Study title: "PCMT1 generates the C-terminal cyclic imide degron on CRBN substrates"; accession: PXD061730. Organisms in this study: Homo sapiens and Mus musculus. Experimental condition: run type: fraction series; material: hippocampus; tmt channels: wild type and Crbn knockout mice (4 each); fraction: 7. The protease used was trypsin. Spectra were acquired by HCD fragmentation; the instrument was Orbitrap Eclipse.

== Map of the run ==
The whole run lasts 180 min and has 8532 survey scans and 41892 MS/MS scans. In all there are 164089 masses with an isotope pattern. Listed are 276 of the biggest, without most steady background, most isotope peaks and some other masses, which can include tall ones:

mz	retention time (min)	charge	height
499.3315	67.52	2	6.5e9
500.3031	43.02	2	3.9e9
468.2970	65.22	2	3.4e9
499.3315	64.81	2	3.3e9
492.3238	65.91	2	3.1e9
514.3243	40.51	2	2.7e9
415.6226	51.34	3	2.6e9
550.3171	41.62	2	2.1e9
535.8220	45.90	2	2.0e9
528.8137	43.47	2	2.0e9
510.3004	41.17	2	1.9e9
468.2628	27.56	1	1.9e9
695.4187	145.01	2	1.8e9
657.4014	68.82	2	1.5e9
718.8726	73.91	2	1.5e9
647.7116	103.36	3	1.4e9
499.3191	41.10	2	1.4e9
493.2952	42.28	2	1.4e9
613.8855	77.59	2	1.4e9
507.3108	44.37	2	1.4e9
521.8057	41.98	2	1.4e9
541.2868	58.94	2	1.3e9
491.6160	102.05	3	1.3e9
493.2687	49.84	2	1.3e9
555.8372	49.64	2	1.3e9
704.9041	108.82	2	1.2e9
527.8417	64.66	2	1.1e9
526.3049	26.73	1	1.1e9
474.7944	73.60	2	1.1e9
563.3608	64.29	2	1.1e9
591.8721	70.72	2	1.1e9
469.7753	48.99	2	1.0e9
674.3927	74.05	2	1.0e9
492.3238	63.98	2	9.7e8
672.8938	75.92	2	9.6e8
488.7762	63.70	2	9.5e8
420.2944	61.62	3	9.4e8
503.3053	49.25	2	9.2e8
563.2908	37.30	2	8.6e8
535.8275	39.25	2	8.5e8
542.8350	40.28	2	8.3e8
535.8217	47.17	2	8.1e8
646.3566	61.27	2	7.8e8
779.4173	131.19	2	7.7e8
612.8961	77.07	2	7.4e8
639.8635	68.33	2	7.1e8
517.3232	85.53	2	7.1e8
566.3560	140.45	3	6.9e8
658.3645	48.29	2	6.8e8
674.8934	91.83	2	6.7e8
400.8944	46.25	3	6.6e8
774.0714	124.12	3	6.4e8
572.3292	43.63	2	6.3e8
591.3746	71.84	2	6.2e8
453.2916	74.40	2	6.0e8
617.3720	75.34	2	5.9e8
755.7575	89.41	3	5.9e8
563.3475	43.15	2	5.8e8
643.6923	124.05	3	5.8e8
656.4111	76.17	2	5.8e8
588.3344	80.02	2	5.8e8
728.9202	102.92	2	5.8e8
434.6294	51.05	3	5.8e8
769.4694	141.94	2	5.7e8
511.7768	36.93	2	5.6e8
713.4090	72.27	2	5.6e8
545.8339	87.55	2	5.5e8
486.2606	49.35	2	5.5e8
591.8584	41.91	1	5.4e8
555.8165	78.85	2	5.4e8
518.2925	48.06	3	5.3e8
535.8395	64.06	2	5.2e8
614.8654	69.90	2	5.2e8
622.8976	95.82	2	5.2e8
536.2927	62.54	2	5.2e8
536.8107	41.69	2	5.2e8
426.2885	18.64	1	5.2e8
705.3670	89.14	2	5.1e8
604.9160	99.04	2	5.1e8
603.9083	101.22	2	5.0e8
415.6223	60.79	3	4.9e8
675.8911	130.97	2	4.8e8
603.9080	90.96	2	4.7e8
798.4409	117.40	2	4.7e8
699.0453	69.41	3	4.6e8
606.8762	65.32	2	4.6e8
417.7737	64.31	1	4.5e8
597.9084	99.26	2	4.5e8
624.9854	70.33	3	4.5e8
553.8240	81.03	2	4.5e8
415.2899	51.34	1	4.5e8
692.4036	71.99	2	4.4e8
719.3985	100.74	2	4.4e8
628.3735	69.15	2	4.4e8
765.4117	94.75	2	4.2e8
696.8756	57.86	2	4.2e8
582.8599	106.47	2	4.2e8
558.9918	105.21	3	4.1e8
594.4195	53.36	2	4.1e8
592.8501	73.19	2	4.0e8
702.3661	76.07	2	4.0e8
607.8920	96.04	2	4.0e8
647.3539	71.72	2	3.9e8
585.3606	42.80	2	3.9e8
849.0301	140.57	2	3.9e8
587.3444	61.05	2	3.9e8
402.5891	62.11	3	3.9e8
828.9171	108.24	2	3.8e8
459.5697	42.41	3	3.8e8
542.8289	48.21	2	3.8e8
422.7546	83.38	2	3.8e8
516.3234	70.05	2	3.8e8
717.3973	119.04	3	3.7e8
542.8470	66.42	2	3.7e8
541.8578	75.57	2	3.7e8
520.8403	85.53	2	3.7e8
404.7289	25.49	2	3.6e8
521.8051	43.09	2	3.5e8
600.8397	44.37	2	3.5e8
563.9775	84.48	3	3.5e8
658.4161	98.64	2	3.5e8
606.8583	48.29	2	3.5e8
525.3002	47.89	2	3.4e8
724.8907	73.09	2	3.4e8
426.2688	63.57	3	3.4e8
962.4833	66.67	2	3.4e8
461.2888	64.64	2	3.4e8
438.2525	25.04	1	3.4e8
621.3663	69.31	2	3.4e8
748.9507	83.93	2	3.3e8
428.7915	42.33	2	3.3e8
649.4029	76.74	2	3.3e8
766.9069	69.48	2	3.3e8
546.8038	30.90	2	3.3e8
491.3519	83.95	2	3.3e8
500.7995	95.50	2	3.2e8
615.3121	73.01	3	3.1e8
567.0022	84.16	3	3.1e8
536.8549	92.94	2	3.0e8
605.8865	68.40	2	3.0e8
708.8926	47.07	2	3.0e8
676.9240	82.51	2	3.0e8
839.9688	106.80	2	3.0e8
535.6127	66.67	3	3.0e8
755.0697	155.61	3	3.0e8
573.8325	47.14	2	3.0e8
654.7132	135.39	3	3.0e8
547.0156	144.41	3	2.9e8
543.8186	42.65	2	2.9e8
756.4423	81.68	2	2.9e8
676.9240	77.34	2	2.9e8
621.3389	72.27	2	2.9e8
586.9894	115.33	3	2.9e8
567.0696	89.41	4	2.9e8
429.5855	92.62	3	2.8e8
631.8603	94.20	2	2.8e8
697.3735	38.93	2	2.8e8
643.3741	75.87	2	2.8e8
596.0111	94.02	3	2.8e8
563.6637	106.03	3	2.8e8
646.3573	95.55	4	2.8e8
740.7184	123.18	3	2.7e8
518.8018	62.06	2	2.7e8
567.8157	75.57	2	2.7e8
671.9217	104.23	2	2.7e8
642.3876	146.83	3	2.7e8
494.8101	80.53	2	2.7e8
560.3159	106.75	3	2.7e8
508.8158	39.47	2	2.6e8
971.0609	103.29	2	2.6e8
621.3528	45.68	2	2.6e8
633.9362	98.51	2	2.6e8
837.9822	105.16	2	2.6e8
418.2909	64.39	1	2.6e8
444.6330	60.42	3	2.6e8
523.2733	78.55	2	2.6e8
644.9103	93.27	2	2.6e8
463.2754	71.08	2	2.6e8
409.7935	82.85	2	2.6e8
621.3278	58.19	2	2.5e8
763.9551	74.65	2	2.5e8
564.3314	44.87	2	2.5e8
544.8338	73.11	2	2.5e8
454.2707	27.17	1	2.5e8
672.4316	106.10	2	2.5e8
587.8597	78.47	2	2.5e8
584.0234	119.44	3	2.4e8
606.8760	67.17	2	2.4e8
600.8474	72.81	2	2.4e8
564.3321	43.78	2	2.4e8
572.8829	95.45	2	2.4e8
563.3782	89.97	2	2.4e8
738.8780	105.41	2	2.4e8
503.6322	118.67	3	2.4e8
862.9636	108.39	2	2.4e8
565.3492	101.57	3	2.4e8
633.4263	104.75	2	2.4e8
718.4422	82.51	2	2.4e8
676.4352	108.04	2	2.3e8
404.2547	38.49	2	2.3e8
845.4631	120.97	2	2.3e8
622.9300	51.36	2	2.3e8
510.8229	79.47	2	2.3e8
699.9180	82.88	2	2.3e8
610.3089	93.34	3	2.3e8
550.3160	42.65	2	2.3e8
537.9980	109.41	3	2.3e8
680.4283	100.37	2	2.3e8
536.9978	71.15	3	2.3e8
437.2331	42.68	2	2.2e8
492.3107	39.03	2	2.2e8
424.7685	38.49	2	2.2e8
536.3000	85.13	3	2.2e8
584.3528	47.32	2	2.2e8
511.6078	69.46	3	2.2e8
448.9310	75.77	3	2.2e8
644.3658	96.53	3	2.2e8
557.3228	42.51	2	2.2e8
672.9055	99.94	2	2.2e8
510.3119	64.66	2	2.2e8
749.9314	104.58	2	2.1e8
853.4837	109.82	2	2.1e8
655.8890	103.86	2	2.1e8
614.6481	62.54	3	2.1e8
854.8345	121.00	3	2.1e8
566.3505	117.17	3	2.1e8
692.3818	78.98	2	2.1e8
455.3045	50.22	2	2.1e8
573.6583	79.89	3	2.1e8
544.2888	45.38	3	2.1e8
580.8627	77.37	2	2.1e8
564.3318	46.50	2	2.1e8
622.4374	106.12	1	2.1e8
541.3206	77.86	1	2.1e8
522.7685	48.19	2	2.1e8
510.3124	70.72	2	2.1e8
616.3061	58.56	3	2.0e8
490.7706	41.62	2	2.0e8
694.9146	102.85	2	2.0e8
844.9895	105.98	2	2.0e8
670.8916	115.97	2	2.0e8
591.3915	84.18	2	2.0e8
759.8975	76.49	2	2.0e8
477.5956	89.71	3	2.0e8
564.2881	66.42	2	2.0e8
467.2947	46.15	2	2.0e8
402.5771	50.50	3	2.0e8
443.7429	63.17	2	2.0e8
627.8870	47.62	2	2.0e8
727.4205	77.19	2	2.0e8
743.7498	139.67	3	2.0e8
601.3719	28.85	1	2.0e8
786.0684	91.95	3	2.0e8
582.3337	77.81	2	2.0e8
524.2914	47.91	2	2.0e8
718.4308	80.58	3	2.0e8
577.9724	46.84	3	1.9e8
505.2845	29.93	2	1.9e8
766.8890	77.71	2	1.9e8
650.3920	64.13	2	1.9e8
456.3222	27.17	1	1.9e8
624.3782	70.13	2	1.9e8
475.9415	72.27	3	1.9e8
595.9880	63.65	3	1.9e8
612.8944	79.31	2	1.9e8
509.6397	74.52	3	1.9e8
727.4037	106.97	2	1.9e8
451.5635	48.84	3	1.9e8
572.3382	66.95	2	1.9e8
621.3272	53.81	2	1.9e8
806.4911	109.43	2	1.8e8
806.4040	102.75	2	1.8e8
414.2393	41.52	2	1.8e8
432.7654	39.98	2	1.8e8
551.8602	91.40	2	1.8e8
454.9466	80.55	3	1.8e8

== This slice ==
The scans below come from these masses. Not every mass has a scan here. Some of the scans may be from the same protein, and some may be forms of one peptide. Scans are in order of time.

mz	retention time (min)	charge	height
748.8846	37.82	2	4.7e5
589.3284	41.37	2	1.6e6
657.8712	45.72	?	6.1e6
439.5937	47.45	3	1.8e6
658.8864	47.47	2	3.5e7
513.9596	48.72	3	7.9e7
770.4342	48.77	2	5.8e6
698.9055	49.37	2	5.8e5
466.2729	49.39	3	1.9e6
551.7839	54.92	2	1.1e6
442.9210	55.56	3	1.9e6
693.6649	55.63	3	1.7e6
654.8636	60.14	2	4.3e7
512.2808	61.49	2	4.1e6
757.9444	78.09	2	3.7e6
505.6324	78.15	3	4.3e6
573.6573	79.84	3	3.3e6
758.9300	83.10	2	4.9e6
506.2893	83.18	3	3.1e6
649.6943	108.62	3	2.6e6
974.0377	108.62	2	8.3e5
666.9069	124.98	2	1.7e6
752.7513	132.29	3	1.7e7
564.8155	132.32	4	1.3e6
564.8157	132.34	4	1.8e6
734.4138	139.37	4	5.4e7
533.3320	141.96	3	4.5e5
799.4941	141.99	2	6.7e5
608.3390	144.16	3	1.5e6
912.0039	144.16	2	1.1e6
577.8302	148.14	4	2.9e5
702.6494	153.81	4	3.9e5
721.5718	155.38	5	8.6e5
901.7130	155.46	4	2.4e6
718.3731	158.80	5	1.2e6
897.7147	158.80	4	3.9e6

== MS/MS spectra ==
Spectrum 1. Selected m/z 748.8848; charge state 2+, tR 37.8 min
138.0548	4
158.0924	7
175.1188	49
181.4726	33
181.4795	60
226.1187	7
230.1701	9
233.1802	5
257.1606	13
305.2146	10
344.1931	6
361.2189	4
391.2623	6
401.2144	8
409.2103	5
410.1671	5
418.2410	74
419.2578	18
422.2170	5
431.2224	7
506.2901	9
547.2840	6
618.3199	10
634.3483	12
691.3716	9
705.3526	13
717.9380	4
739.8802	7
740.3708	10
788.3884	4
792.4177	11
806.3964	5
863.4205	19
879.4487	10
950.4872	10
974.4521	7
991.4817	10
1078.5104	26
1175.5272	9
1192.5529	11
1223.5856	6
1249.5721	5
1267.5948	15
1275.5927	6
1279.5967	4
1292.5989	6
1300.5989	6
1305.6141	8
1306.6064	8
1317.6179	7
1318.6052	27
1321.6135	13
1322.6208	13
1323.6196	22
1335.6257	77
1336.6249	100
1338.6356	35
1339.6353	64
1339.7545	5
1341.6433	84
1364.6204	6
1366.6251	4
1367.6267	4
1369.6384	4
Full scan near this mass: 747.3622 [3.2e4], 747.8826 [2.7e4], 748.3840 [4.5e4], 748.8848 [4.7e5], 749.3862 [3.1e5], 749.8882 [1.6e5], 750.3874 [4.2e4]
Assignments:
  158.0924 y1-NH3
  175.1188 y1
  257.1606 y2-NH3
  305.2146 tag ion
  344.1931 y3-NH3
  361.2189 y3
  391.2623 a1
  401.2144 y4-NH3
  418.2410 y4
  419.2578 b1
  506.2901 b2
  547.2840 y5
  618.3199 y6
  634.3483 b3
  691.3716 b4
  705.3526 y7
  739.8802 parent-H2O++
  740.3708 parent-NH3++
  788.3884 y8-H2O
  792.4177 b5
  806.3964 y8
  863.4205 y9
  879.4487 b6
  950.4872 b7
  974.4521 y10-NH3
  991.4817 y10
  1078.5104 y11
  1223.5856 b10
  1305.6141 b11-NH3
  1306.6064 b11-NH3 isotope
Call: [TMTpro]-NSQGTSAEGSVR
Confidence: 0.99
Alternatives: none close

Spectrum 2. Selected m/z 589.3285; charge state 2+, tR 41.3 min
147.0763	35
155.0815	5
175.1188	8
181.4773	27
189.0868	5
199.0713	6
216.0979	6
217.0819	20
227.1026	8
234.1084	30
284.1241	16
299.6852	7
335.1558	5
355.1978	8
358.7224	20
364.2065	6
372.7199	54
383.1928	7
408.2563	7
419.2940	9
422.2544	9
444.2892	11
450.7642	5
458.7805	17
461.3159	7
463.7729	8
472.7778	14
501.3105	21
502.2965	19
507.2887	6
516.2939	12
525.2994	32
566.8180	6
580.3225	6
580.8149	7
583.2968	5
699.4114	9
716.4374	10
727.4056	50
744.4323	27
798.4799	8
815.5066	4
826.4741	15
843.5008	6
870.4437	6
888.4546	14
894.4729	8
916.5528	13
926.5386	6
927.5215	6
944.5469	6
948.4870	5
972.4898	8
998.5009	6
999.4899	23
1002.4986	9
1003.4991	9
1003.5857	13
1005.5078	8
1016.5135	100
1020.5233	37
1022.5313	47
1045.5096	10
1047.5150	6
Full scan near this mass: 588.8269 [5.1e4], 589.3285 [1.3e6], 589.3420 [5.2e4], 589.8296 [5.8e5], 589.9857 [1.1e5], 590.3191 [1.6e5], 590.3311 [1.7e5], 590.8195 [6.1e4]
Assignments:
  147.0763 y1
  216.0979 y2-H2O
  217.0819 y2-NH3
  234.1084 y2
  284.1241 int GPE
  335.1558 y3
  364.2065 b4-NH3++
  372.7199 b4++
  383.1928 int GPEV
  422.2544 b5++
  461.3159 b1
  463.7729 b6-H2O++
  472.7778 b6++
  501.3105 b2-NH3
  507.2887 b7-H2O++
  516.2939 b7++
  580.3225 parent-H2O++
  580.8149 parent-NH3++
  716.4374 a4
  727.4056 b4-NH3
  744.4323 b4
  815.5066 a5
  826.4741 b5-NH3
  843.5008 b5
  916.5528 a6
  926.5386 b6-H2O
  927.5215 b6-NH3
  944.5469 b6
Call: [TMTpro]-RGPEVTSQ
Confidence: 0.98
Alternatives: none close

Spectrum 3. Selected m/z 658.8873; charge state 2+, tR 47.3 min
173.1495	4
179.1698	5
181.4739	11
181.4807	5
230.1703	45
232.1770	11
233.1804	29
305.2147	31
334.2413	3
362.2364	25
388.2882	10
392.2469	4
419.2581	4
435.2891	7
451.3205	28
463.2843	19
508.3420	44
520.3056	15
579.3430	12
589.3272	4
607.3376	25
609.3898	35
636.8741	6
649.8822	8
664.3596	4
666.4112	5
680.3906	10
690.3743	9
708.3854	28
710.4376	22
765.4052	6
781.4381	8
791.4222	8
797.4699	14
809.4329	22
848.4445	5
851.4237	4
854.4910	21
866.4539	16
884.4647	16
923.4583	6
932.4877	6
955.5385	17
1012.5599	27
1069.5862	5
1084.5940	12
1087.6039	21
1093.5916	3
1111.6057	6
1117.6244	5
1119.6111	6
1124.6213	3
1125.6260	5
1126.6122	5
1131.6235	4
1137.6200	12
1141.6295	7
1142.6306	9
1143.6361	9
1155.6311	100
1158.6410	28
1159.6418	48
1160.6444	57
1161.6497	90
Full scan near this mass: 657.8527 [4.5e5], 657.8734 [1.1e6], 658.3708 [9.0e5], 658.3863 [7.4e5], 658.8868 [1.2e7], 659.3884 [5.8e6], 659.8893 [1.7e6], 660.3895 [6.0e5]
Assignments:
  305.2147 tag ion
  334.2413 a1
  362.2364 b1
  435.2891 a2
  451.3205 y1
  463.2843 b2
  508.3420 y2
  520.3056 b3
  579.3430 a4
  589.3272 b4-H2O
  607.3376 b4
  609.3898 y3
  649.8822 parent-H2O++
  680.3906 a5
  690.3743 b5-H2O
  708.3854 b5
  710.4376 y4
  781.4381 a6
  791.4222 b6-H2O
  797.4699 y5
  809.4329 b6
  848.4445 b7-H2O
  854.4910 y6
  866.4539 b7
  955.5385 y7
Call: [TMTpro]-GTGSTTGK[TMTpro]
Confidence: 0.90
Alternatives: none close

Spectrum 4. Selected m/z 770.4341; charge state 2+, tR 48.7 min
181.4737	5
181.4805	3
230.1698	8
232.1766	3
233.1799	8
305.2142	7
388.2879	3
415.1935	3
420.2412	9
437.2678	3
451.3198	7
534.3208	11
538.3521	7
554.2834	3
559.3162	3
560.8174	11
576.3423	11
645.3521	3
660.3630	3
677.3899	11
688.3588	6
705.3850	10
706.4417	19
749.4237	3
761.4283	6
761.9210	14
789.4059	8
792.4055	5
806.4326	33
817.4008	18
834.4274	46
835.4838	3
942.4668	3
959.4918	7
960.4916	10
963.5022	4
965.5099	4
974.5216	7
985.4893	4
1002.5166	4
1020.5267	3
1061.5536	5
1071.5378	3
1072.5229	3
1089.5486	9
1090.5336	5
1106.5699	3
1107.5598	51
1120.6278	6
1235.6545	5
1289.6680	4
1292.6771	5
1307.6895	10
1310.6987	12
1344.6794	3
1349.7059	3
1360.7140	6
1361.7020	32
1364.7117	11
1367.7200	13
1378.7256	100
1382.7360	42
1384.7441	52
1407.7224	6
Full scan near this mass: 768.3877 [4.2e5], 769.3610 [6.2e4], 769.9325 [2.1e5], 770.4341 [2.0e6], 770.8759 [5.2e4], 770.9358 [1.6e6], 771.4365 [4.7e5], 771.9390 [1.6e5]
Assignments:
  305.2142 tag ion
  415.1935 int REE
  420.2412 b1
  451.3198 y1
  538.3521 y2
  559.3162 b2-NH3
  560.8174 y7++
  576.3423 b2
  677.3899 a3
  688.3588 b3-NH3
  705.3850 b3
  706.4417 y4
  761.4283 parent-H2O++
  761.9210 parent-NH3++
  806.4326 a4
  817.4008 b4-NH3
  834.4274 b4
  835.4838 y5
  974.5216 a6
  985.4893 b6-NH3
  1002.5166 b6
  1061.5536 a7
  1071.5378 b7-H2O
  1072.5229 b7-NH3
  1089.5486 b7
  1120.6278 y7
Call: [TMTpro]-DREEPASK[TMTpro]
Confidence: 0.99
Alternatives: none close

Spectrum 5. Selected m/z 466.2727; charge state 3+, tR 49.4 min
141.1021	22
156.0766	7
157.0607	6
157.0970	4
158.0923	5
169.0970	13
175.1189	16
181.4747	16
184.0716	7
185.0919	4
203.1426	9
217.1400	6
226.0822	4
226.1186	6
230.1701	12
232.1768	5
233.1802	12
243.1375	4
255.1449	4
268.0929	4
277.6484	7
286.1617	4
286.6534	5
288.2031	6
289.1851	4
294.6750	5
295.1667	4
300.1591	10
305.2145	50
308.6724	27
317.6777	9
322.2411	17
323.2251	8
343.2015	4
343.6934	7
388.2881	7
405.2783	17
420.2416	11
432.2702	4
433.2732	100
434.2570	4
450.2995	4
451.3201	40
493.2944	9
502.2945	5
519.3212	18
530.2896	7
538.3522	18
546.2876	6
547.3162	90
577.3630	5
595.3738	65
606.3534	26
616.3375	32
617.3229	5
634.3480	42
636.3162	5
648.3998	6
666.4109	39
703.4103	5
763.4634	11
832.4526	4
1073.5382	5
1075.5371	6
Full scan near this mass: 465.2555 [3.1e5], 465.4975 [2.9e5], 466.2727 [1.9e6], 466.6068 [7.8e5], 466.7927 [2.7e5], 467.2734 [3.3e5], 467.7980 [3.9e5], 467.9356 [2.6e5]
Assignments:
  141.1021 int PA-CO
  157.0970 int SP-CO
  169.0970 int PA
  185.0919 int SP
  226.1186 int PAG
  289.1851 y3-H2O++
  305.2145 tag ion
  405.2783 a1
  433.2732 b1
  451.3201 y1
  519.3212 a2
  530.2896 b2-NH3
  538.3522 y2
  547.3162 b2
  577.3630 y3-H2O
  595.3738 y3
  606.3534 a3
  616.3375 b3-H2O
  617.3229 b3-NH3
  634.3480 b3
  648.3998 y4-H2O
  666.4109 y4
  763.4634 y5
Call: [TMTpro]-QNSPAGSK[TMTpro]
Confidence: 0.99
Alternatives: none close

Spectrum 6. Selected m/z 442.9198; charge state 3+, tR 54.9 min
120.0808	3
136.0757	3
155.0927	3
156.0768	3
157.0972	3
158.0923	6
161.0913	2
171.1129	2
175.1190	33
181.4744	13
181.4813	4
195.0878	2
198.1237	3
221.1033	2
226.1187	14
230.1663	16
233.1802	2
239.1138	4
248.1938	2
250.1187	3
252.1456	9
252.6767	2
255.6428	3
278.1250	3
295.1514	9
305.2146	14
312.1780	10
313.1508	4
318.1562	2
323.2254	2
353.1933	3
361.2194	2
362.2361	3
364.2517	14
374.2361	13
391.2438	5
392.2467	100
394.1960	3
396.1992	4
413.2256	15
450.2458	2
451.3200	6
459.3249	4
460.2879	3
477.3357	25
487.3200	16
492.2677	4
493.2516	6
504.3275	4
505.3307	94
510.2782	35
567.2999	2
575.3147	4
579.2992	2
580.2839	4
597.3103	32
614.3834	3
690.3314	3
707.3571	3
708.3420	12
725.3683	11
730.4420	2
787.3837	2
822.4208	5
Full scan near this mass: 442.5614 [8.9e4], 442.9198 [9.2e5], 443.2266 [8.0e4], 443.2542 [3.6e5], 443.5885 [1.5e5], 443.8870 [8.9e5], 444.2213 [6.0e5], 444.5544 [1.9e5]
Assignments:
  158.0923 y1-NH3
  175.1190 y1
  198.1237 int PQ-CO
  221.1033 int TH-H2O
  226.1187 int PQ
  239.1138 int TH
  255.6428 y4++
  295.1514 y2-NH3
  305.2146 tag ion
  312.1780 y2
  313.1508 int PQS
  364.2517 a1
  392.2467 b1
  396.1992 y3-NH3
  413.2256 y3
  477.3357 a2
  487.3200 b2-H2O
  492.2677 y4-H2O
  493.2516 y4-NH3
  505.3307 b2
  510.2782 y4
  579.2992 y5-H2O
  580.2839 y5-NH3
  597.3103 y5
  707.3571 y6-H2O
  708.3420 y6-NH3
  725.3683 y6
  730.4420 b4
  822.4208 y7
Call: [TMTpro]-SLPQSPTHR
Confidence: 0.99
Alternatives: none close

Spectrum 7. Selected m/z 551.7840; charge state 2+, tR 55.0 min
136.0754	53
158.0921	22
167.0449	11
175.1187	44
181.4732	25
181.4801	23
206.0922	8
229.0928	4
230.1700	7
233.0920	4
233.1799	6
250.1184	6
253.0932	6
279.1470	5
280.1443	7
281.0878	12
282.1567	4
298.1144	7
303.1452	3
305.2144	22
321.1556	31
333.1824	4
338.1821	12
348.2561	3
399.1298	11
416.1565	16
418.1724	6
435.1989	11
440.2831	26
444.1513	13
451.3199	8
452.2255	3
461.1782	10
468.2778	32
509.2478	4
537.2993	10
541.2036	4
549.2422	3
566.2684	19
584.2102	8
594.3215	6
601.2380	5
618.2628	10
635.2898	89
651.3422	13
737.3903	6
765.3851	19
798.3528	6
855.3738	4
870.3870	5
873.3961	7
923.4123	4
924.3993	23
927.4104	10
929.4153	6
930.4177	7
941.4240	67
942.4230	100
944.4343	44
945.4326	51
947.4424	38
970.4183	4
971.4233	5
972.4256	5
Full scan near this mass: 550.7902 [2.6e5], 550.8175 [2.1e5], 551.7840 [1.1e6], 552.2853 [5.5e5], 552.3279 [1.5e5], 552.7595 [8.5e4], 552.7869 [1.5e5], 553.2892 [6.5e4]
Assignments:
  136.0754 imm. Y
  158.0921 y1-NH3
  175.1187 y1
  229.0928 int GGN
  298.1144 int S[Dehydrated]GGN
  305.2144 tag ion
  321.1556 y2-NH3
  338.1821 y2
  435.1989 y3-NH3
  440.2831 a1
  452.2255 y3
  468.2778 b1
  509.2478 y4
  537.2993 b2
  549.2422 y5-NH3
  566.2684 y5
  594.3215 b3
  618.2628 y6-NH3
  635.2898 y6
  651.3422 b4
  737.3903 a5
  765.3851 b5
Call: [TMTpro]-YS[Dehydrated]GGNYR
Confidence: 0.90
Alternatives: none close

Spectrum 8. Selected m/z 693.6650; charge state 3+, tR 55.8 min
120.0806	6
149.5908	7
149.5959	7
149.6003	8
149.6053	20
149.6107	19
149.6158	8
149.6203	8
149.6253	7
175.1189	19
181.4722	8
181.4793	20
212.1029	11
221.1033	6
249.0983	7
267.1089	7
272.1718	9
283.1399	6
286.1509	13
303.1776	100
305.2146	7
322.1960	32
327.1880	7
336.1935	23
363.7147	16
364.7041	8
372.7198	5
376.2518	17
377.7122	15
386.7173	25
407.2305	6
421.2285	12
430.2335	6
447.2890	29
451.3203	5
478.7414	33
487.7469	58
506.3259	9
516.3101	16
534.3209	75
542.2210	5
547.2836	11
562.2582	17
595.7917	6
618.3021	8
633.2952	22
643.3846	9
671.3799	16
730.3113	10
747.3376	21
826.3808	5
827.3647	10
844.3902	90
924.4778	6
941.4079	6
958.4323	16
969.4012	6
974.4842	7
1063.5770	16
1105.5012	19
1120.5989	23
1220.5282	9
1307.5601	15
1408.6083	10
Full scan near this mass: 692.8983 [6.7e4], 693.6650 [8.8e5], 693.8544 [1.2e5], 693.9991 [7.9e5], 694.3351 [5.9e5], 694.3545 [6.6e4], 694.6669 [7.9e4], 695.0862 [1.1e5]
Assignments:
  120.0806 imm. F
  175.1189 y1
  212.1029 int NP
  283.1399 int PNA
  286.1509 y2-NH3
  303.1776 y2
  305.2146 tag ion
  327.1880 b4-H2O++
  336.1935 b4++
  376.2518 b1
  377.7122 b5-H2O++
  386.7173 b5++
  421.2285 b6-H2O++
  430.2335 b6++
  447.2890 b2
  478.7414 b7-H2O++
  487.7469 b7++
  506.3259 a3
  516.3101 b3-H2O
  534.3209 b3
  542.2210 int PNAGSD
  562.2582 y5
  618.3021 b9++
  633.2952 y6
  643.3846 a4
  671.3799 b4
  730.3113 y7-NH3
  747.3376 y7
  826.3808 y8-H2O
  827.3647 y8-NH3
  844.3902 y8
  941.4079 y9-NH3
  958.4323 y9
  974.4842 b7
  1105.5012 y10
  1220.5282 y11
  1307.5601 y12
  1408.6083 y13
Call: [TMTpro]-AASHTSDFNPNAGSDQR
Confidence: 0.99
Alternatives: none close

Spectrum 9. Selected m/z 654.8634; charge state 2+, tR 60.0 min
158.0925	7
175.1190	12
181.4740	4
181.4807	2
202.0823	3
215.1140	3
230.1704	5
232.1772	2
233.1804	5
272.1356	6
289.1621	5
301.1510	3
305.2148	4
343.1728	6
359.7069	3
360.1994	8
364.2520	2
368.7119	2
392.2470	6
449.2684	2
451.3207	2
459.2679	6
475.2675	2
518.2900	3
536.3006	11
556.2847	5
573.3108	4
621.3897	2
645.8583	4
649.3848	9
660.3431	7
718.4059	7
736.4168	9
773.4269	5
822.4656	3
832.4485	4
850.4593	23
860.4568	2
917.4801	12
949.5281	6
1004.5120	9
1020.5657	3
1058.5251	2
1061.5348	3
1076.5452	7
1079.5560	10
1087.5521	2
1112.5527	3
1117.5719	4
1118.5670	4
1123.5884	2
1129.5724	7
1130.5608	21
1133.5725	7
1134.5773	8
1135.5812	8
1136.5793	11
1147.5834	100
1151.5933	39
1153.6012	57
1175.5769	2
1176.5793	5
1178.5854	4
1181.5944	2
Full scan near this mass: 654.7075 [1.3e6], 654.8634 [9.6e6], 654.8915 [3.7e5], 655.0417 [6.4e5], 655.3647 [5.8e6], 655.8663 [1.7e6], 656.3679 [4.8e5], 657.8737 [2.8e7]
Assignments:
  158.0925 y1-NH3
  175.1190 y1
  215.1140 y2-NH3
  272.1356 y3-NH3
  289.1621 y3
  301.1510 int SNV
  305.2148 tag ion
  343.1728 y4-NH3
  360.1994 y4
  364.2520 a1
  392.2470 b1
  449.2684 b2
  459.2679 y5
  518.2900 b3-H2O
  536.3006 b3
  556.2847 y6-NH3
  573.3108 y6
  621.3897 a4
  645.8583 parent-H2O++
  649.3848 b4
  660.3431 y7
  718.4059 b5-H2O
  736.4168 b5
  773.4269 y8
  822.4656 a6
  832.4485 b6-H2O
  850.4593 b6
  860.4568 y9
  917.4801 y10
  949.5281 b7
  1020.5657 b8
  1117.5719 b10-NH3
  1118.5670 b10-NH3 isotope
Call: [TMTpro]-SGSLSNVAGGR
Confidence: 0.99
Alternatives: none close

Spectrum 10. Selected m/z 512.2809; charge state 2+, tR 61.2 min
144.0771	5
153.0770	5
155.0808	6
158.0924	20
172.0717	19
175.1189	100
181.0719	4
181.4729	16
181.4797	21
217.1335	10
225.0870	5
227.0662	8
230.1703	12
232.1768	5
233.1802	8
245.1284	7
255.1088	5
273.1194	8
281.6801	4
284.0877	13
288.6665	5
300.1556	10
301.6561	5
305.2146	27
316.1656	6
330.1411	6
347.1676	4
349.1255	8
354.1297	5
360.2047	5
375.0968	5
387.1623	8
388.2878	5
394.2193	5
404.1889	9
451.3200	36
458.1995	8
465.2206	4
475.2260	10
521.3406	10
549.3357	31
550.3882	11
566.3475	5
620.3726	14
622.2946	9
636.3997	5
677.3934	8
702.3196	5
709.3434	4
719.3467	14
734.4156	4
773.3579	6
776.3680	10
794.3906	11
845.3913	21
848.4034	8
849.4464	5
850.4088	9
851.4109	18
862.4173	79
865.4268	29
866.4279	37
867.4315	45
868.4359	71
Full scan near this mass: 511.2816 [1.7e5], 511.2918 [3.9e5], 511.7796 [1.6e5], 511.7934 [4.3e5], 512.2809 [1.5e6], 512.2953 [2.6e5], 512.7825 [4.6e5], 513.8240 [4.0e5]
Assignments:
  158.0924 y1-NH3
  175.1189 y1
  273.1194 y2-NH3
  305.2146 tag ion
  330.1411 y3-NH3
  347.1676 y3
  387.1623 y4-NH3
  404.1889 y4
  458.1995 y5-NH3
  475.2260 y5
  521.3406 a2
  549.3357 b2
  620.3726 b3
  622.2946 y6
  677.3934 b4
  734.4156 b5
  849.4464 b6
Call: [TMTpro]-PFAGGDR
Confidence: 0.99
Alternatives: none close

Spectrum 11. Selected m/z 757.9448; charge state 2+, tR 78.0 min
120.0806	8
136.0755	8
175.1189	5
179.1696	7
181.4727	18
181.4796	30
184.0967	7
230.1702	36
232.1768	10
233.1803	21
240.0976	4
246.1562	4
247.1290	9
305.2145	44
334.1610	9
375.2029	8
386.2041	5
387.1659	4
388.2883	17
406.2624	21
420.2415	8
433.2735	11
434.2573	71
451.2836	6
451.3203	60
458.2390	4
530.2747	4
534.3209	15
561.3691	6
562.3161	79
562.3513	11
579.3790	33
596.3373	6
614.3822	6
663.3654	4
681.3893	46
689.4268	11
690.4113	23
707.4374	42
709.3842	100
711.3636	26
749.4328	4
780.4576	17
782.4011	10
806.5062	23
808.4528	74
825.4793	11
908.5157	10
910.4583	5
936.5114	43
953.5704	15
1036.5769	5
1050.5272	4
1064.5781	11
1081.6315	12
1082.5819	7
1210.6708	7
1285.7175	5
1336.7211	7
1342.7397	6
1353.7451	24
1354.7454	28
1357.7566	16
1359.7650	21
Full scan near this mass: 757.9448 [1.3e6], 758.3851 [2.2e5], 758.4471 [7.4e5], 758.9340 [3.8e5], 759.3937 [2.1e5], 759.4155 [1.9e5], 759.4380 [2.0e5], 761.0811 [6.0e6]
Assignments:
  120.0806 imm. F
  305.2145 tag ion
  375.2029 int QFV
  406.2624 a1
  434.2573 b1
  451.3203 y1
  534.3209 a2
  561.3691 y2-H2O
  562.3161 b2
  562.3513 y2-NH3
  579.3790 y2
  681.3893 a3
  689.4268 y3-H2O
  690.4113 y3-NH3
  707.4374 y3
  709.3842 b3
  749.4328 parent-NH3++
  780.4576 a4
  806.5062 y4
  808.4528 b4
  908.5157 a5
  936.5114 b5
  953.5704 y5
  1036.5769 a6
  1064.5781 b6
  1081.6315 y6
Call: [TMTpro]-EQFVQQK[TMTpro]
Confidence: 0.99
Alternatives: none close

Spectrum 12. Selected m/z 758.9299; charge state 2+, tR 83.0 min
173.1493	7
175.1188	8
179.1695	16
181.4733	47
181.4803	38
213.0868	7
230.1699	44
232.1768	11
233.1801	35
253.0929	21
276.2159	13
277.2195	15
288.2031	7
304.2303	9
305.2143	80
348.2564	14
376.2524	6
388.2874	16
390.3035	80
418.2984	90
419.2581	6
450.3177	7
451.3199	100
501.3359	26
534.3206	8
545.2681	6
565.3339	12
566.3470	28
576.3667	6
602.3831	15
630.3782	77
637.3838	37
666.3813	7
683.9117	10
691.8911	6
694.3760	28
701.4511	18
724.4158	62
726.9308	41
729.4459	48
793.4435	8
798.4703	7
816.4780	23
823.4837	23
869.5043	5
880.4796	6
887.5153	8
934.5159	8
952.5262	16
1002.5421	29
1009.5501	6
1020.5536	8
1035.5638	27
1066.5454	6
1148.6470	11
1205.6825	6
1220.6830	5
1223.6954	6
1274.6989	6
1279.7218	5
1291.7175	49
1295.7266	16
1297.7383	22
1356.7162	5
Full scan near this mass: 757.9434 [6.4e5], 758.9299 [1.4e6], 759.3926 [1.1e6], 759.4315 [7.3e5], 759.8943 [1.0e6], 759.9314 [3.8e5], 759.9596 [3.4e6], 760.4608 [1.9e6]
Assignments:
  305.2143 tag ion
  390.3035 a1
  418.2984 b1
  451.3199 y1
  501.3359 b2-CH4SO
  565.3339 b2
  566.3470 y2
  630.3782 b3-CH4SO
  637.3838 y3
  666.3813 a3
  694.3760 b3
  724.4158 y4
  726.9308 parent-CH4SO++
  729.4459 b4-CH4SO
  793.4435 b4
  816.4780 b5-CH4SO
  823.4837 y5
  880.4796 b5
  887.5153 b6-CH4SO
  934.5159 y6-H2O
  952.5262 y6
  1002.5421 b7-CH4SO
  1035.5638 y7-CH4SO
  1066.5454 b7
Call: [TMTpro]-LM[Oxidation]EVSADK[TMTpro]
Confidence: 0.99
Alternatives: none close

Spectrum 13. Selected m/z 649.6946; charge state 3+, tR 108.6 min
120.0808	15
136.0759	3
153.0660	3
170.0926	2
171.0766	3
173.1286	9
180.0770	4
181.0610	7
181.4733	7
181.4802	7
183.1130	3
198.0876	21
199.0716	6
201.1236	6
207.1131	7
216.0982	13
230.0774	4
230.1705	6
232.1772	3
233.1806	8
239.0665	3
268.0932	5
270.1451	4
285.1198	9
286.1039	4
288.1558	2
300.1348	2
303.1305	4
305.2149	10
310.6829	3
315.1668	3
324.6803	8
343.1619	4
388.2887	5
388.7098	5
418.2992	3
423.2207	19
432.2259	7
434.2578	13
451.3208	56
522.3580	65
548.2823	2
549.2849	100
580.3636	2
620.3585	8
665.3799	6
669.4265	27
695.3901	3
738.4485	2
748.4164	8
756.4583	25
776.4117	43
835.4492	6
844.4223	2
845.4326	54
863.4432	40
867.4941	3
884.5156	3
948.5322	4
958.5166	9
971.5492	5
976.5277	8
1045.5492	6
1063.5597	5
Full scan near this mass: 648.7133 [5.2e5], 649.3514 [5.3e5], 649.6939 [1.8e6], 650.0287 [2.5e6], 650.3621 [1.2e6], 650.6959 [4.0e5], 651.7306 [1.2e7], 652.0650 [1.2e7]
Assignments:
  120.0808 imm. F
  173.1286 int SL-CO
  183.1130 int SL-H2O
  198.0876 int QS-H2O
  201.1236 int SL
  216.0982 int QS
  270.1451 int SLS-H2O
  285.1198 int SQS-H2O
  288.1558 int SLS
  303.1305 int SQS
  305.2149 tag ion
  315.1668 int VQS
  343.1619 int DVQ
  434.2578 b1
  451.3208 y1
  522.3580 y2
  549.2849 b2
  620.3585 a3
  669.4265 y3
  738.4485 y4-H2O
  748.4164 a4
  756.4583 y4
  776.4117 b4
  835.4492 a5
  845.4326 b5-H2O
  863.4432 b5
  867.4941 y5-NH3
  884.5156 y5
  948.5322 a6
  958.5166 b6-H2O
  971.5492 y6
  976.5277 b6
  1045.5492 b7-H2O
  1063.5597 b7
Call: [TMTpro]-EDVQSLSQSFAK[TMTpro]
Confidence: 0.99
Alternatives: none close

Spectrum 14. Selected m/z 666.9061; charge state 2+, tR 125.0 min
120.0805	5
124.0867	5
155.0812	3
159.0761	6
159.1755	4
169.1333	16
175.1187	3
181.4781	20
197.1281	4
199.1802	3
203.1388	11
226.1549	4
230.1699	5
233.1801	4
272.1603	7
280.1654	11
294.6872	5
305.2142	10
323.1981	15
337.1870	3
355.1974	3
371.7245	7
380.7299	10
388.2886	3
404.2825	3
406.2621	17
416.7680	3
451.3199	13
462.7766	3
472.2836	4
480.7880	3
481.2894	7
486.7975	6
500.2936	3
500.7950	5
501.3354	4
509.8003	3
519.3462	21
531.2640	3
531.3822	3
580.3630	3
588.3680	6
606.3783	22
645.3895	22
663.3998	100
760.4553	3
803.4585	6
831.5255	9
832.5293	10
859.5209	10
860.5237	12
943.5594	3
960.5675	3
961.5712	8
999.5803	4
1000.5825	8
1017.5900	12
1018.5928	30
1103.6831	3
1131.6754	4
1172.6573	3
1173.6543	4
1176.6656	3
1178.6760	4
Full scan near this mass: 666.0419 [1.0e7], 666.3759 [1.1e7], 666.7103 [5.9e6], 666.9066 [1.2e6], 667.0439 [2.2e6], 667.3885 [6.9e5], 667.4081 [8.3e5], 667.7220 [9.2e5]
Assignments:
  155.0812 int GP
  159.0761 int TG
  169.1333 int PV-CO
  197.1281 int PV
  203.1388 y2
  272.1603 int TGL
  305.2142 tag ion
  355.1974 int LSGP
  406.2621 b1
  501.3354 b2-H2O
  519.3462 b2
  588.3680 b3-H2O
  606.3783 b3
  645.3895 b4-H2O
  663.3998 b4
  760.4553 b5
  831.5255 a6
  859.5209 b6
  960.5675 b7
  999.5803 b8-H2O
  1017.5900 b8
Call: [TMTpro]-TLSGPVTGLLA
Confidence: 0.99
Alternatives: none close

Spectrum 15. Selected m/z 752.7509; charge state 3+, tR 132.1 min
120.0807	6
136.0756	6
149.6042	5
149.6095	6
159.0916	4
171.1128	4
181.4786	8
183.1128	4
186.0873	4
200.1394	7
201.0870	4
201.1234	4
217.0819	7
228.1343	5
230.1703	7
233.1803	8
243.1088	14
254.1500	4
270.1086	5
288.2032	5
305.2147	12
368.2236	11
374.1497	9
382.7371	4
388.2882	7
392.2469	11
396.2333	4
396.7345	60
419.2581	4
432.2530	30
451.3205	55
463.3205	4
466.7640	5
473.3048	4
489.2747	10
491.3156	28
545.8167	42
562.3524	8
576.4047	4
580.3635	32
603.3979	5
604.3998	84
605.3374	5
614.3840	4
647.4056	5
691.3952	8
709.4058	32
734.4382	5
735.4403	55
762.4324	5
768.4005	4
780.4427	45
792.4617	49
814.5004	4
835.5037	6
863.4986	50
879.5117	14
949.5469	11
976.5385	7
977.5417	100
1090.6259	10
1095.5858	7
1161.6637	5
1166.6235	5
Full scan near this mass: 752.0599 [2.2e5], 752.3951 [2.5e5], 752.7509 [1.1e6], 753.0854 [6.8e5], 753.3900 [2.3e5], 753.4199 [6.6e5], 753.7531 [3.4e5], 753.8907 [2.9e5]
Assignments:
  171.1128 int VA
  186.0873 int AN
  200.1394 int NI-CO
  201.0870 int AE
  217.0819 int SE
  228.1343 int NI
  243.1088 int GAN
  305.2147 tag ion
  374.1497 int MGAN
  392.2469 b1
  451.3205 y1
  463.3205 a2
  473.3048 b2-H2O
  491.3156 b2
  562.3524 y2-H2O
  576.4047 a3
  580.3635 y2
  604.3998 b3
  691.3952 y3-H2O
  709.4058 y3
  735.4403 b4
  762.4324 y4-H2O
  780.4427 y4
  792.4617 b5
  835.5037 a6
  863.4986 b6
  879.5117 y5
  949.5469 a7
  977.5417 b7
  1090.6259 b8
  1095.5858 y7
  1161.6637 b9
  1166.6235 y8
Call: [TMTpro]-SVLMGANIASEVAEEK[TMTpro]
Confidence: 0.99
Alternatives: none close

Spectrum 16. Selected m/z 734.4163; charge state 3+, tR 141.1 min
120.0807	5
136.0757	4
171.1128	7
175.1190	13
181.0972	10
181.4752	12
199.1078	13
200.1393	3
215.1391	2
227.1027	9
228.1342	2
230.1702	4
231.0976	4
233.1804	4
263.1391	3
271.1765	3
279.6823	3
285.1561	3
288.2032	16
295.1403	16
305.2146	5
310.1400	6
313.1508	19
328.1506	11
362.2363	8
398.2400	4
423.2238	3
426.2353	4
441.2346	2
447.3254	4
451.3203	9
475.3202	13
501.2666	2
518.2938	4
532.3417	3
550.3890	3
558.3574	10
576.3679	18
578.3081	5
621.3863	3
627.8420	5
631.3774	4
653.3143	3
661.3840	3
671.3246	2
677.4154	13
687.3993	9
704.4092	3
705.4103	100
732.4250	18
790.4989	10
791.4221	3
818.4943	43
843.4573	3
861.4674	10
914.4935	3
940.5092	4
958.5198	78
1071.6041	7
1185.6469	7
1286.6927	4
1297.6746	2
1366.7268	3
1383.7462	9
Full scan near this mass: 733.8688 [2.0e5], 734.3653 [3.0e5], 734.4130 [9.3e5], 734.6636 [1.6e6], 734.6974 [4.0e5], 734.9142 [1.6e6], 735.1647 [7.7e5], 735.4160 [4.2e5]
Assignments:
  171.1128 int PT-CO
  175.1190 y1
  181.0972 int PT-H2O
  199.1078 int PT
  200.1393 int NL-CO
  215.1391 int LT
  227.1027 int PE
  228.1342 int NL
  231.0976 int TE
  271.1765 y2-NH3
  288.2032 y2
  295.1403 int PTN-H2O
  305.2146 tag ion
  310.1400 int PET-H2O
  313.1508 int PTN
  328.1506 int PET
  362.2363 b1
  426.2353 int IPTN
  441.2346 int TEIP
  447.3254 a2
  475.3202 b2
  501.2666 y4-NH3
  518.2938 y4
  558.3574 b3-H2O
  576.3679 b3
  631.3774 y5
  671.3246 int PETITE
  677.4154 a4
  687.3993 b4-H2O
  705.4103 b4
  732.4250 y6
  790.4989 a5
  818.4943 b5
  843.4573 y7-H2O
  861.4674 y7
  940.5092 y8-H2O
  958.5198 y8
  1071.6041 y9
  1185.6469 y10
  1286.6927 y11
  1366.7268 y12-NH3
  1383.7462 y12
Call: [TMTpro]-GLTEIPTNLPETITEIR
Confidence: 0.99
Alternatives: none close

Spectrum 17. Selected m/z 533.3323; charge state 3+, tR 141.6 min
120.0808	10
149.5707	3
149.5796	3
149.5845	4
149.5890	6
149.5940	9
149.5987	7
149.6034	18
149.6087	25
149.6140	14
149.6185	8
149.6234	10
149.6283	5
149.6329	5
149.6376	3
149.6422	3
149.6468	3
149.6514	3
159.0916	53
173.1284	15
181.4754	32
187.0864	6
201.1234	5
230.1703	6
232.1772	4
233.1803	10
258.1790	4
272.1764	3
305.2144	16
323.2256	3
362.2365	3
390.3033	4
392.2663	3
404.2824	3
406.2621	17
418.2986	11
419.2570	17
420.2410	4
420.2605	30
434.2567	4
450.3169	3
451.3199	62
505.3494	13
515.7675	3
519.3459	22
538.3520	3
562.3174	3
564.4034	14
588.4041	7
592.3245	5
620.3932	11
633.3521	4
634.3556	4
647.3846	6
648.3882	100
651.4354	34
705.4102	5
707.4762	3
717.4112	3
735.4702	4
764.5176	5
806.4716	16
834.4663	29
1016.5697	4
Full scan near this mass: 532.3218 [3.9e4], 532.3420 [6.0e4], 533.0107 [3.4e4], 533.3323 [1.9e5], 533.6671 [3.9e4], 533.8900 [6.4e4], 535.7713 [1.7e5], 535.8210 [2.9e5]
Assignments:
  159.0916 imm. W
  173.1284 int LS-CO
  201.1234 int LS
  305.2144 tag ion
  406.2621 b1
  451.3199 y1
  519.3459 b2
  564.4034 y2
  620.3932 a3
  648.3882 b3
  651.4354 y3
  764.5176 y4
  806.4716 a4
  834.4663 b4
  1016.5697 b6-H2O
Call: [TMTpro]-TLEWLSLK[TMTpro]
Confidence: 0.99
Alternatives: none close

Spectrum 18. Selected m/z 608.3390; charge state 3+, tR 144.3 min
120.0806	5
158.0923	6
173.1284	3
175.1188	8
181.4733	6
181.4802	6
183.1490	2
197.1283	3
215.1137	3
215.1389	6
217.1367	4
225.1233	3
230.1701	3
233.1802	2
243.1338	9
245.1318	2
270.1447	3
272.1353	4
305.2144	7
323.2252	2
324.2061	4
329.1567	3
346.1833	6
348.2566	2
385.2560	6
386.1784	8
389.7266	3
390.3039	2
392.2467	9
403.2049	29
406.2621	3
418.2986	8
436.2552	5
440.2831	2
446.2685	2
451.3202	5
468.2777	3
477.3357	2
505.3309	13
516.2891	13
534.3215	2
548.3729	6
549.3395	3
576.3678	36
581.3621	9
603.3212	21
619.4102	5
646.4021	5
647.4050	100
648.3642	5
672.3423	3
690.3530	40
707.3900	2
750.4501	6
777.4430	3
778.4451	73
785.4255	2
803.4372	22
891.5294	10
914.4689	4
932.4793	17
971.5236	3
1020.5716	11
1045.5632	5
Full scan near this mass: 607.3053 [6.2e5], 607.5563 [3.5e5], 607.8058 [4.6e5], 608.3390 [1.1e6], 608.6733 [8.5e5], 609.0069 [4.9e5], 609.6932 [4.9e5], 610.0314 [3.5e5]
Assignments:
  158.0923 y1-NH3
  175.1188 y1
  215.1137 y2-NH3
  215.1389 int LE-CO
  217.1367 int ML-CO
  225.1233 int LE-H2O
  243.1338 int LE
  245.1318 int ML
  272.1353 y3-NH3
  305.2144 tag ion
  329.1567 y4-NH3
  346.1833 y4
  386.1784 y5-NH3
  392.2467 b1
  403.2049 y5
  477.3357 a2
  505.3309 b2
  516.2891 y6
  548.3729 a3
  576.3678 b3
  603.3212 y7
  619.4102 a4
  647.4050 b4
  672.3423 y8-H2O
  690.3530 y8
  750.4501 a5
  778.4451 b5
  785.4255 y9-H2O
  803.4372 y9
  891.5294 b6
  914.4689 y10-H2O
  932.4793 y10
  1020.5716 b7
  1045.5632 y11
Call: [TMTpro]-SIAAMLELSSIGGGGR
Confidence: 0.99
Alternatives: none close

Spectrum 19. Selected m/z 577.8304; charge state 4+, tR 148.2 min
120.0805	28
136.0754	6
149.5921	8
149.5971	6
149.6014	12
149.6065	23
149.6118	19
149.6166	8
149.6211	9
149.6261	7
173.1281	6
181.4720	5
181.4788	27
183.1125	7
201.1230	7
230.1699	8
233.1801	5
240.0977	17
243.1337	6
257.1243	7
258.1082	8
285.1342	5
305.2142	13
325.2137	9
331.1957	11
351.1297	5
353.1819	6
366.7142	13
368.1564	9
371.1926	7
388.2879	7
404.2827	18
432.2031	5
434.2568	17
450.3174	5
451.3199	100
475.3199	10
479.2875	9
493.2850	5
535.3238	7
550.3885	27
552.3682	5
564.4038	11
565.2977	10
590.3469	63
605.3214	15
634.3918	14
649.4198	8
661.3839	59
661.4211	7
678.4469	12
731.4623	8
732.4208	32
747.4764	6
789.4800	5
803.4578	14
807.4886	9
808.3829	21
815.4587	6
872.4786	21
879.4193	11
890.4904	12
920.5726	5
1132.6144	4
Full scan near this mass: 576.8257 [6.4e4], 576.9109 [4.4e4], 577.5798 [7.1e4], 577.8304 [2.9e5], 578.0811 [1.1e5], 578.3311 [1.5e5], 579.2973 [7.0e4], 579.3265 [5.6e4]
Assignments:
  173.1281 int SL-CO
  183.1125 int SL-H2O
  201.1230 int SL
  240.0977 int EQ-H2O
  243.1337 int LE
  257.1243 int QQ
  258.1082 int EQ
  305.2142 tag ion
  353.1819 int LEQ-H2O
  371.1926 int LEQ
  404.2827 b1
  451.3199 y1
  475.3199 b2
  550.3885 y2
  590.3469 b3
  661.3839 b4
  661.4211 y3-NH3
  678.4469 y3
  732.4208 b5
  789.4800 y4-H2O
  803.4578 b6
  807.4886 y4
  815.4587 y12-H2O++
  872.4786 b7-H2O
  890.4904 b7
  920.5726 y5
  1132.6144 b9
Call: [TMTpro]-VADAAASLEQQLEQVK[TMTpro]
Confidence: 0.99
Alternatives: none close

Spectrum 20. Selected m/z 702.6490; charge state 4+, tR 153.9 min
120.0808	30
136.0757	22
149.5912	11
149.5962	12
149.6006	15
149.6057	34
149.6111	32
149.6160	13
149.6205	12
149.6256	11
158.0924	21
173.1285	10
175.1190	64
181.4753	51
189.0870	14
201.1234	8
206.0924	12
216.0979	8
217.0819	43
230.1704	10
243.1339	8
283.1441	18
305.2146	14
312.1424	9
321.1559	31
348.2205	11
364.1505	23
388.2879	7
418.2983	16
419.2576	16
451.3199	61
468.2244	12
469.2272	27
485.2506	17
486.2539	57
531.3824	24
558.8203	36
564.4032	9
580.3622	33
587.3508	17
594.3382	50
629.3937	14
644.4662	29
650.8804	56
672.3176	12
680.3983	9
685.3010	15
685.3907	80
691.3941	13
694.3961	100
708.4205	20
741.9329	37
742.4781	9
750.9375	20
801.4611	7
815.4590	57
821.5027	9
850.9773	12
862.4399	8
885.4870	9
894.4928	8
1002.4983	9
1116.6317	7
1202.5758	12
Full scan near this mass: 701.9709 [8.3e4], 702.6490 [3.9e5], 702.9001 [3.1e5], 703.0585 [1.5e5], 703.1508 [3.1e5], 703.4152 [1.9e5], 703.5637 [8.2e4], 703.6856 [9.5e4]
Assignments:
  173.1285 int LS-CO
  201.1234 int LS
  216.0979 int SQ
  243.1339 int LE
  305.2146 tag ion
  451.3199 y1
  558.8203 b7++
  580.3622 y2
  594.3382 b8++
  650.8804 b9++
  685.3907 b10-H2O++
  691.3941 y3-NH3
  694.3961 b10++
  708.4205 y3
  741.9329 b11-H2O++
  750.9375 b11++
  815.4590 b12++
  821.5027 y4
  850.9773 b13++
  885.4870 b14-H2O++
  894.4928 b14++
  1116.6317 b7
Call: [TMTpro]-RLEGQVEALSLEASQALQEK[TMTpro]
Confidence: 0.98
Alternatives: none close

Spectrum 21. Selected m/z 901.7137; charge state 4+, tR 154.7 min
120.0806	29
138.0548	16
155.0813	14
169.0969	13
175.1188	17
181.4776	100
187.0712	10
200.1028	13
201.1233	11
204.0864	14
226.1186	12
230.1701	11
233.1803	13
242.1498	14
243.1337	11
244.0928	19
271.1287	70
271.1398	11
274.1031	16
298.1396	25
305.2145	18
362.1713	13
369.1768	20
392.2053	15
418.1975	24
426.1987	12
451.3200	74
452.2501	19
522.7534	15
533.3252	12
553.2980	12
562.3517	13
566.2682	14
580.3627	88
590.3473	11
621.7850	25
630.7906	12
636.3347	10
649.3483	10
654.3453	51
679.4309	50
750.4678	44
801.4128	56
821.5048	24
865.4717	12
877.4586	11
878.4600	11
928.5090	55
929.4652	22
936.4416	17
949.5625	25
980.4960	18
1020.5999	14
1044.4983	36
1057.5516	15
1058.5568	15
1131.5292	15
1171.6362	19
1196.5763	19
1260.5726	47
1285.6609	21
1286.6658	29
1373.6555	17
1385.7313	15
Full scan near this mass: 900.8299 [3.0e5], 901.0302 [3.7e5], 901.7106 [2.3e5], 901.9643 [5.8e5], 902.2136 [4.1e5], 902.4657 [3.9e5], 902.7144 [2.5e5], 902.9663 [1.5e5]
Assignments:
  120.0806 imm. F
  155.0813 int GP
  169.0969 int PA
  187.0712 int GE
  200.1028 int QA
  201.1233 int LS
  226.1186 int GPA
  242.1498 int LQ
  243.1337 int EL
  244.0928 int QD
  271.1398 int QAA
  274.1031 int SGE
  298.1396 int PAE
  305.2145 tag ion
  369.1768 int PAEA
  426.1987 int PAEAG
  451.3200 y1
  452.2501 b1
  553.2980 b2
  562.3517 y2-H2O
  580.3627 y2
  590.3473 b3-CH4SO
  636.3347 b3-H2O
  654.3453 b3
  679.4309 y3
  750.4678 y4
  801.4128 b4
  821.5048 y5
  865.4717 b5-CH4SO
  929.4652 b5
  949.5625 y7
  980.4960 b6-CH4SO
  1020.5999 y8
  1044.4983 b6
  1131.5292 b7
  1196.5763 b8-CH4SO
  1260.5726 b8
  1373.6555 b9
Call: [TMTpro]-M[Oxidation]TTFQDSELSGELQAALSGPAEAGAAAVEK[TMTpro]
Confidence: 0.99
Alternatives: none close

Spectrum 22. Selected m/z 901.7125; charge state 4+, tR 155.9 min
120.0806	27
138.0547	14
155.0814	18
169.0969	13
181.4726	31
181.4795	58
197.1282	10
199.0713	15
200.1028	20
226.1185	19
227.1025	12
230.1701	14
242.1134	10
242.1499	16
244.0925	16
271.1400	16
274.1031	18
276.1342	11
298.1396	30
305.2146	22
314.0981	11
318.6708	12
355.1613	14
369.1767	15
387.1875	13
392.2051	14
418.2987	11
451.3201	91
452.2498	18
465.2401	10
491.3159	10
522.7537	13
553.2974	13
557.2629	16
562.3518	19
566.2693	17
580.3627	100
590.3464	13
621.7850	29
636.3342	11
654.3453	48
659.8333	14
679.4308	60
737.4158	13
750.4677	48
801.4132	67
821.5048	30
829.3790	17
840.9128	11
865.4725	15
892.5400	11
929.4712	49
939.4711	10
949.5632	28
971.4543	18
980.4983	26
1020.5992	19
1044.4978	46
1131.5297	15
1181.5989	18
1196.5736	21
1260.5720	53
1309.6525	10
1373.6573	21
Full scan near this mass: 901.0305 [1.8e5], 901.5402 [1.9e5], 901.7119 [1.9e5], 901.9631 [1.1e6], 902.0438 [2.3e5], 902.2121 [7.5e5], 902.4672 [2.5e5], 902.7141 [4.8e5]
The same precursor as scan 21. Recurring here: that scan's b9, y1, y2, y3, y4, y5, y7 and y8.
Assignments:
  120.0806 imm. F
  155.0814 int GP
  169.0969 int PA
  200.1028 int QA
  226.1185 int GPA
  242.1134 int SGP
  242.1499 int LQ
  244.0925 int QD
  271.1400 int QAA
  274.1031 int SGE
  276.1342 int FQ
  298.1396 int PAE
  305.2146 tag ion
  355.1613 int GPAE
  369.1767 int PAEA
  387.1875 int ELSG
  451.3201 y1
  452.2498 b1
  553.2974 b2
  562.3518 y2-H2O
  580.3627 y2
  590.3464 b3-CH4SO
  636.3342 b3-H2O
  654.3453 b3
  679.4308 y3
  737.4158 b4-CH4SO
  750.4677 y4
  801.4132 b4
  821.5048 y5
  865.4725 b5-CH4SO
  892.5400 y6
  929.4712 b5
  949.5632 y7
  980.4983 b6-CH4SO
  1020.5992 y8
  1044.4978 b6
  1131.5297 b7
  1196.5736 b8-CH4SO
  1260.5720 b8
  1309.6525 b9-CH4SO
  1373.6573 b9
Call: [TMTpro]-M[Oxidation]TTFQDSELSGELQAALSGPAEAGAAAVEK[TMTpro]
Confidence: 0.99
Alternatives: none close

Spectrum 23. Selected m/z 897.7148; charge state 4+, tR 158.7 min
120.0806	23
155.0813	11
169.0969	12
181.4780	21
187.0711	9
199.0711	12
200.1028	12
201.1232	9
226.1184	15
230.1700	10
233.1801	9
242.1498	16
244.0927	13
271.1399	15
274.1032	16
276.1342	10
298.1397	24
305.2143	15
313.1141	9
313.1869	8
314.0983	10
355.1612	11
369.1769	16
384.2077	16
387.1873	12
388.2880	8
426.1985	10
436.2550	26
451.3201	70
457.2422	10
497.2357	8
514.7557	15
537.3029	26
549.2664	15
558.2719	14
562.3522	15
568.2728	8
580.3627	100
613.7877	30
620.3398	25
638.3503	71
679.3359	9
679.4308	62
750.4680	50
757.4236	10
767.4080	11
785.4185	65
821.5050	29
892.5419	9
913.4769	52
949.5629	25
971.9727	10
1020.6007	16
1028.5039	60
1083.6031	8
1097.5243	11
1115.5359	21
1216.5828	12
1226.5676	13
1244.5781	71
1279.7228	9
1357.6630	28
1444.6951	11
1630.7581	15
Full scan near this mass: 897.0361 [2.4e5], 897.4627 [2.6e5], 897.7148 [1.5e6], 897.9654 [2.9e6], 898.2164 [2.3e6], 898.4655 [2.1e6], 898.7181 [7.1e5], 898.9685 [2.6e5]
Against scan 22, the neutral mass is about 15.99 Da lighter. The peaks in common include scan 22's y1, y2, y3, y4, y5, y6, y7 and y8. Moved by the same mass: that scan's b1 to 436.2550, b2 to 537.3029, b3 to 638.3503, b4 to 785.4185, b5 to 913.4769.
Assignments:
  120.0806 imm. F
  155.0813 int GP
  169.0969 int PA
  187.0711 int GE
  200.1028 int QA
  201.1232 int LS
  226.1184 int GPA
  242.1498 int LQ
  244.0927 int QD
  271.1399 int QAA
  274.1032 int SGE
  276.1342 int FQ
  298.1397 int PAE
  305.2143 tag ion
  313.1869 int LQA
  355.1612 int GPAE
  369.1769 int PAEA
  387.1873 int ELSG
  426.1985 int PAEAG
  436.2550 b1
  451.3201 y1
  497.2357 int PAEAGA
  537.3029 b2
  562.3522 y2-H2O
  580.3627 y2
  620.3398 b3-H2O
  638.3503 b3
  679.4308 y3
  750.4680 y4
  757.4236 a4
  767.4080 b4-H2O
  785.4185 b4
  821.5050 y5
  892.5419 y6
  913.4769 b5
  949.5629 y7
  1020.6007 y8
  1028.5039 b6
  1097.5243 b7-H2O
  1115.5359 b7
  1216.5828 a8
  1226.5676 b8-H2O
  1244.5781 b8
  1357.6630 b9
  1444.6951 b10
  1630.7581 b12
Call: [TMTpro]-MTTFQDSELSGELQAALSGPAEAGAAAVEK[TMTpro]
Confidence: 0.99
Alternatives: none close

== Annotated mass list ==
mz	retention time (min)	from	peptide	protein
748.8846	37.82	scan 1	[TMTpro]-NSQGTSAEGSVR	Golga3
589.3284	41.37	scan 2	[TMTpro]-RGPEVTSQ	Atxn2
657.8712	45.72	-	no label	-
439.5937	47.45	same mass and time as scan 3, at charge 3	[TMTpro]-GTGSTTGK[TMTpro]	-
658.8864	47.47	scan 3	[TMTpro]-GTGSTTGK[TMTpro]	-
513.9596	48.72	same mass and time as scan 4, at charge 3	[TMTpro]-DREEPASK[TMTpro]	Ssb
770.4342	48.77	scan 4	[TMTpro]-DREEPASK[TMTpro]	Ssb
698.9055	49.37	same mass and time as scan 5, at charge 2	[TMTpro]-QNSPAGSK[TMTpro]	Atxn2
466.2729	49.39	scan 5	[TMTpro]-QNSPAGSK[TMTpro]	Atxn2
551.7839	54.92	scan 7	[TMTpro]-YS[Dehydrated]GGNYR	Rbm3
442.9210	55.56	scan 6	[TMTpro]-SLPQSPTHR	Caskin1
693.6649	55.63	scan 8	[TMTpro]-AASHTSDFNPNAGSDQR	Atxn2
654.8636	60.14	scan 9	[TMTpro]-SGSLSNVAGGR	Caskin1
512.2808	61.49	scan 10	[TMTpro]-PFAGGDR	Caskin1
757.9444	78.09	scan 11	[TMTpro]-EQFVQQK[TMTpro]	Golga3
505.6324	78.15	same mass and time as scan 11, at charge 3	[TMTpro]-EQFVQQK[TMTpro]	Golga3
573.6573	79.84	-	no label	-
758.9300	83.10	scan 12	[TMTpro]-LM[Oxidation]EVSADK[TMTpro]	Ssb
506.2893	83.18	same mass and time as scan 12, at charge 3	[TMTpro]-LM[Oxidation]EVSADK[TMTpro]	Ssb
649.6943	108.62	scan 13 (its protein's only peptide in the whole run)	[TMTpro]-EDVQSLSQSFAK[TMTpro]	Abca5 (rests on one peptide)
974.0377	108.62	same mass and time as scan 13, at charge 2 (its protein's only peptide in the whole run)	[TMTpro]-EDVQSLSQSFAK[TMTpro]	Abca5 (rests on one peptide)
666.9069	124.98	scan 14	[TMTpro]-TLSGPVTGLLA	Caskin1
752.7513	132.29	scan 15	[TMTpro]-SVLMGANIASEVAEEK[TMTpro]	Gpd1
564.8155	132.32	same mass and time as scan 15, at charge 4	[TMTpro]-SVLMGANIASEVAEEK[TMTpro]	Gpd1
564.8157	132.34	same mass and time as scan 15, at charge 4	[TMTpro]-SVLMGANIASEVAEEK[TMTpro]	Gpd1
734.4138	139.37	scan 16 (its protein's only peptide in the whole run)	[TMTpro]-GLTEIPTNLPETITEIR	Slit2 (rests on one peptide)
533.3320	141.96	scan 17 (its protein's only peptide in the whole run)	[TMTpro]-TLEWLSLK[TMTpro]	Ptdss2 (rests on one peptide)
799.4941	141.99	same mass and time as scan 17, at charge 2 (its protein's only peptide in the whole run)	[TMTpro]-TLEWLSLK[TMTpro]	Ptdss2 (rests on one peptide)
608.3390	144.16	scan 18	[TMTpro]-SIAAMLELSSIGGGGR	Caskin1
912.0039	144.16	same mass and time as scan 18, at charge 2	[TMTpro]-SIAAMLELSSIGGGGR	Caskin1
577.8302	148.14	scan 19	[TMTpro]-VADAAASLEQQLEQVK[TMTpro]	Golga3
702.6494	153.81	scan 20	[TMTpro]-RLEGQVEALSLEASQALQEK[TMTpro]	Golga3
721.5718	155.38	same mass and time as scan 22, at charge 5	[TMTpro]-M[Oxidation]TTFQDSELSGELQAALSGPAEAGAAAVEK[TMTpro]	Caskin1
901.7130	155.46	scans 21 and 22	[TMTpro]-M[Oxidation]TTFQDSELSGELQAALSGPAEAGAAAVEK[TMTpro]	Caskin1
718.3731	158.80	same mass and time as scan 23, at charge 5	[TMTpro]-MTTFQDSELSGELQAALSGPAEAGAAAVEK[TMTpro]	Caskin1
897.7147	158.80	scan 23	[TMTpro]-MTTFQDSELSGELQAALSGPAEAGAAAVEK[TMTpro]	Caskin1

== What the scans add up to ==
- Scans 1, 11, 19 and 20: 4 peptides of Golgin subfamily A member 3 (Golga3, P55937). These scans cover residues 106-117, 412-431, 683-698 and 839-845 of its 1487 residues.
- Scans 2, 5 and 8: 3 peptides of Ataxin-2 (Atxn2, O70305). These scans cover residues 497-513, 725-732 and 847-854 of its 1285 residues.
- Scans 4 and 12: 2 peptides of Lupus La protein homolog (Ssb, P32067). These scans cover residues 79-86 and 397-404 of its 415 residues.
- Scans 6, 9, 10, 14, 18, 21, 22 and 23: 6 peptides of Caskin-1 (Caskin1, Q6P9K8). These scans cover residues 381-398, 653-682, 824-832, 1005-1020 and 1067-1077 of its 1431 residues.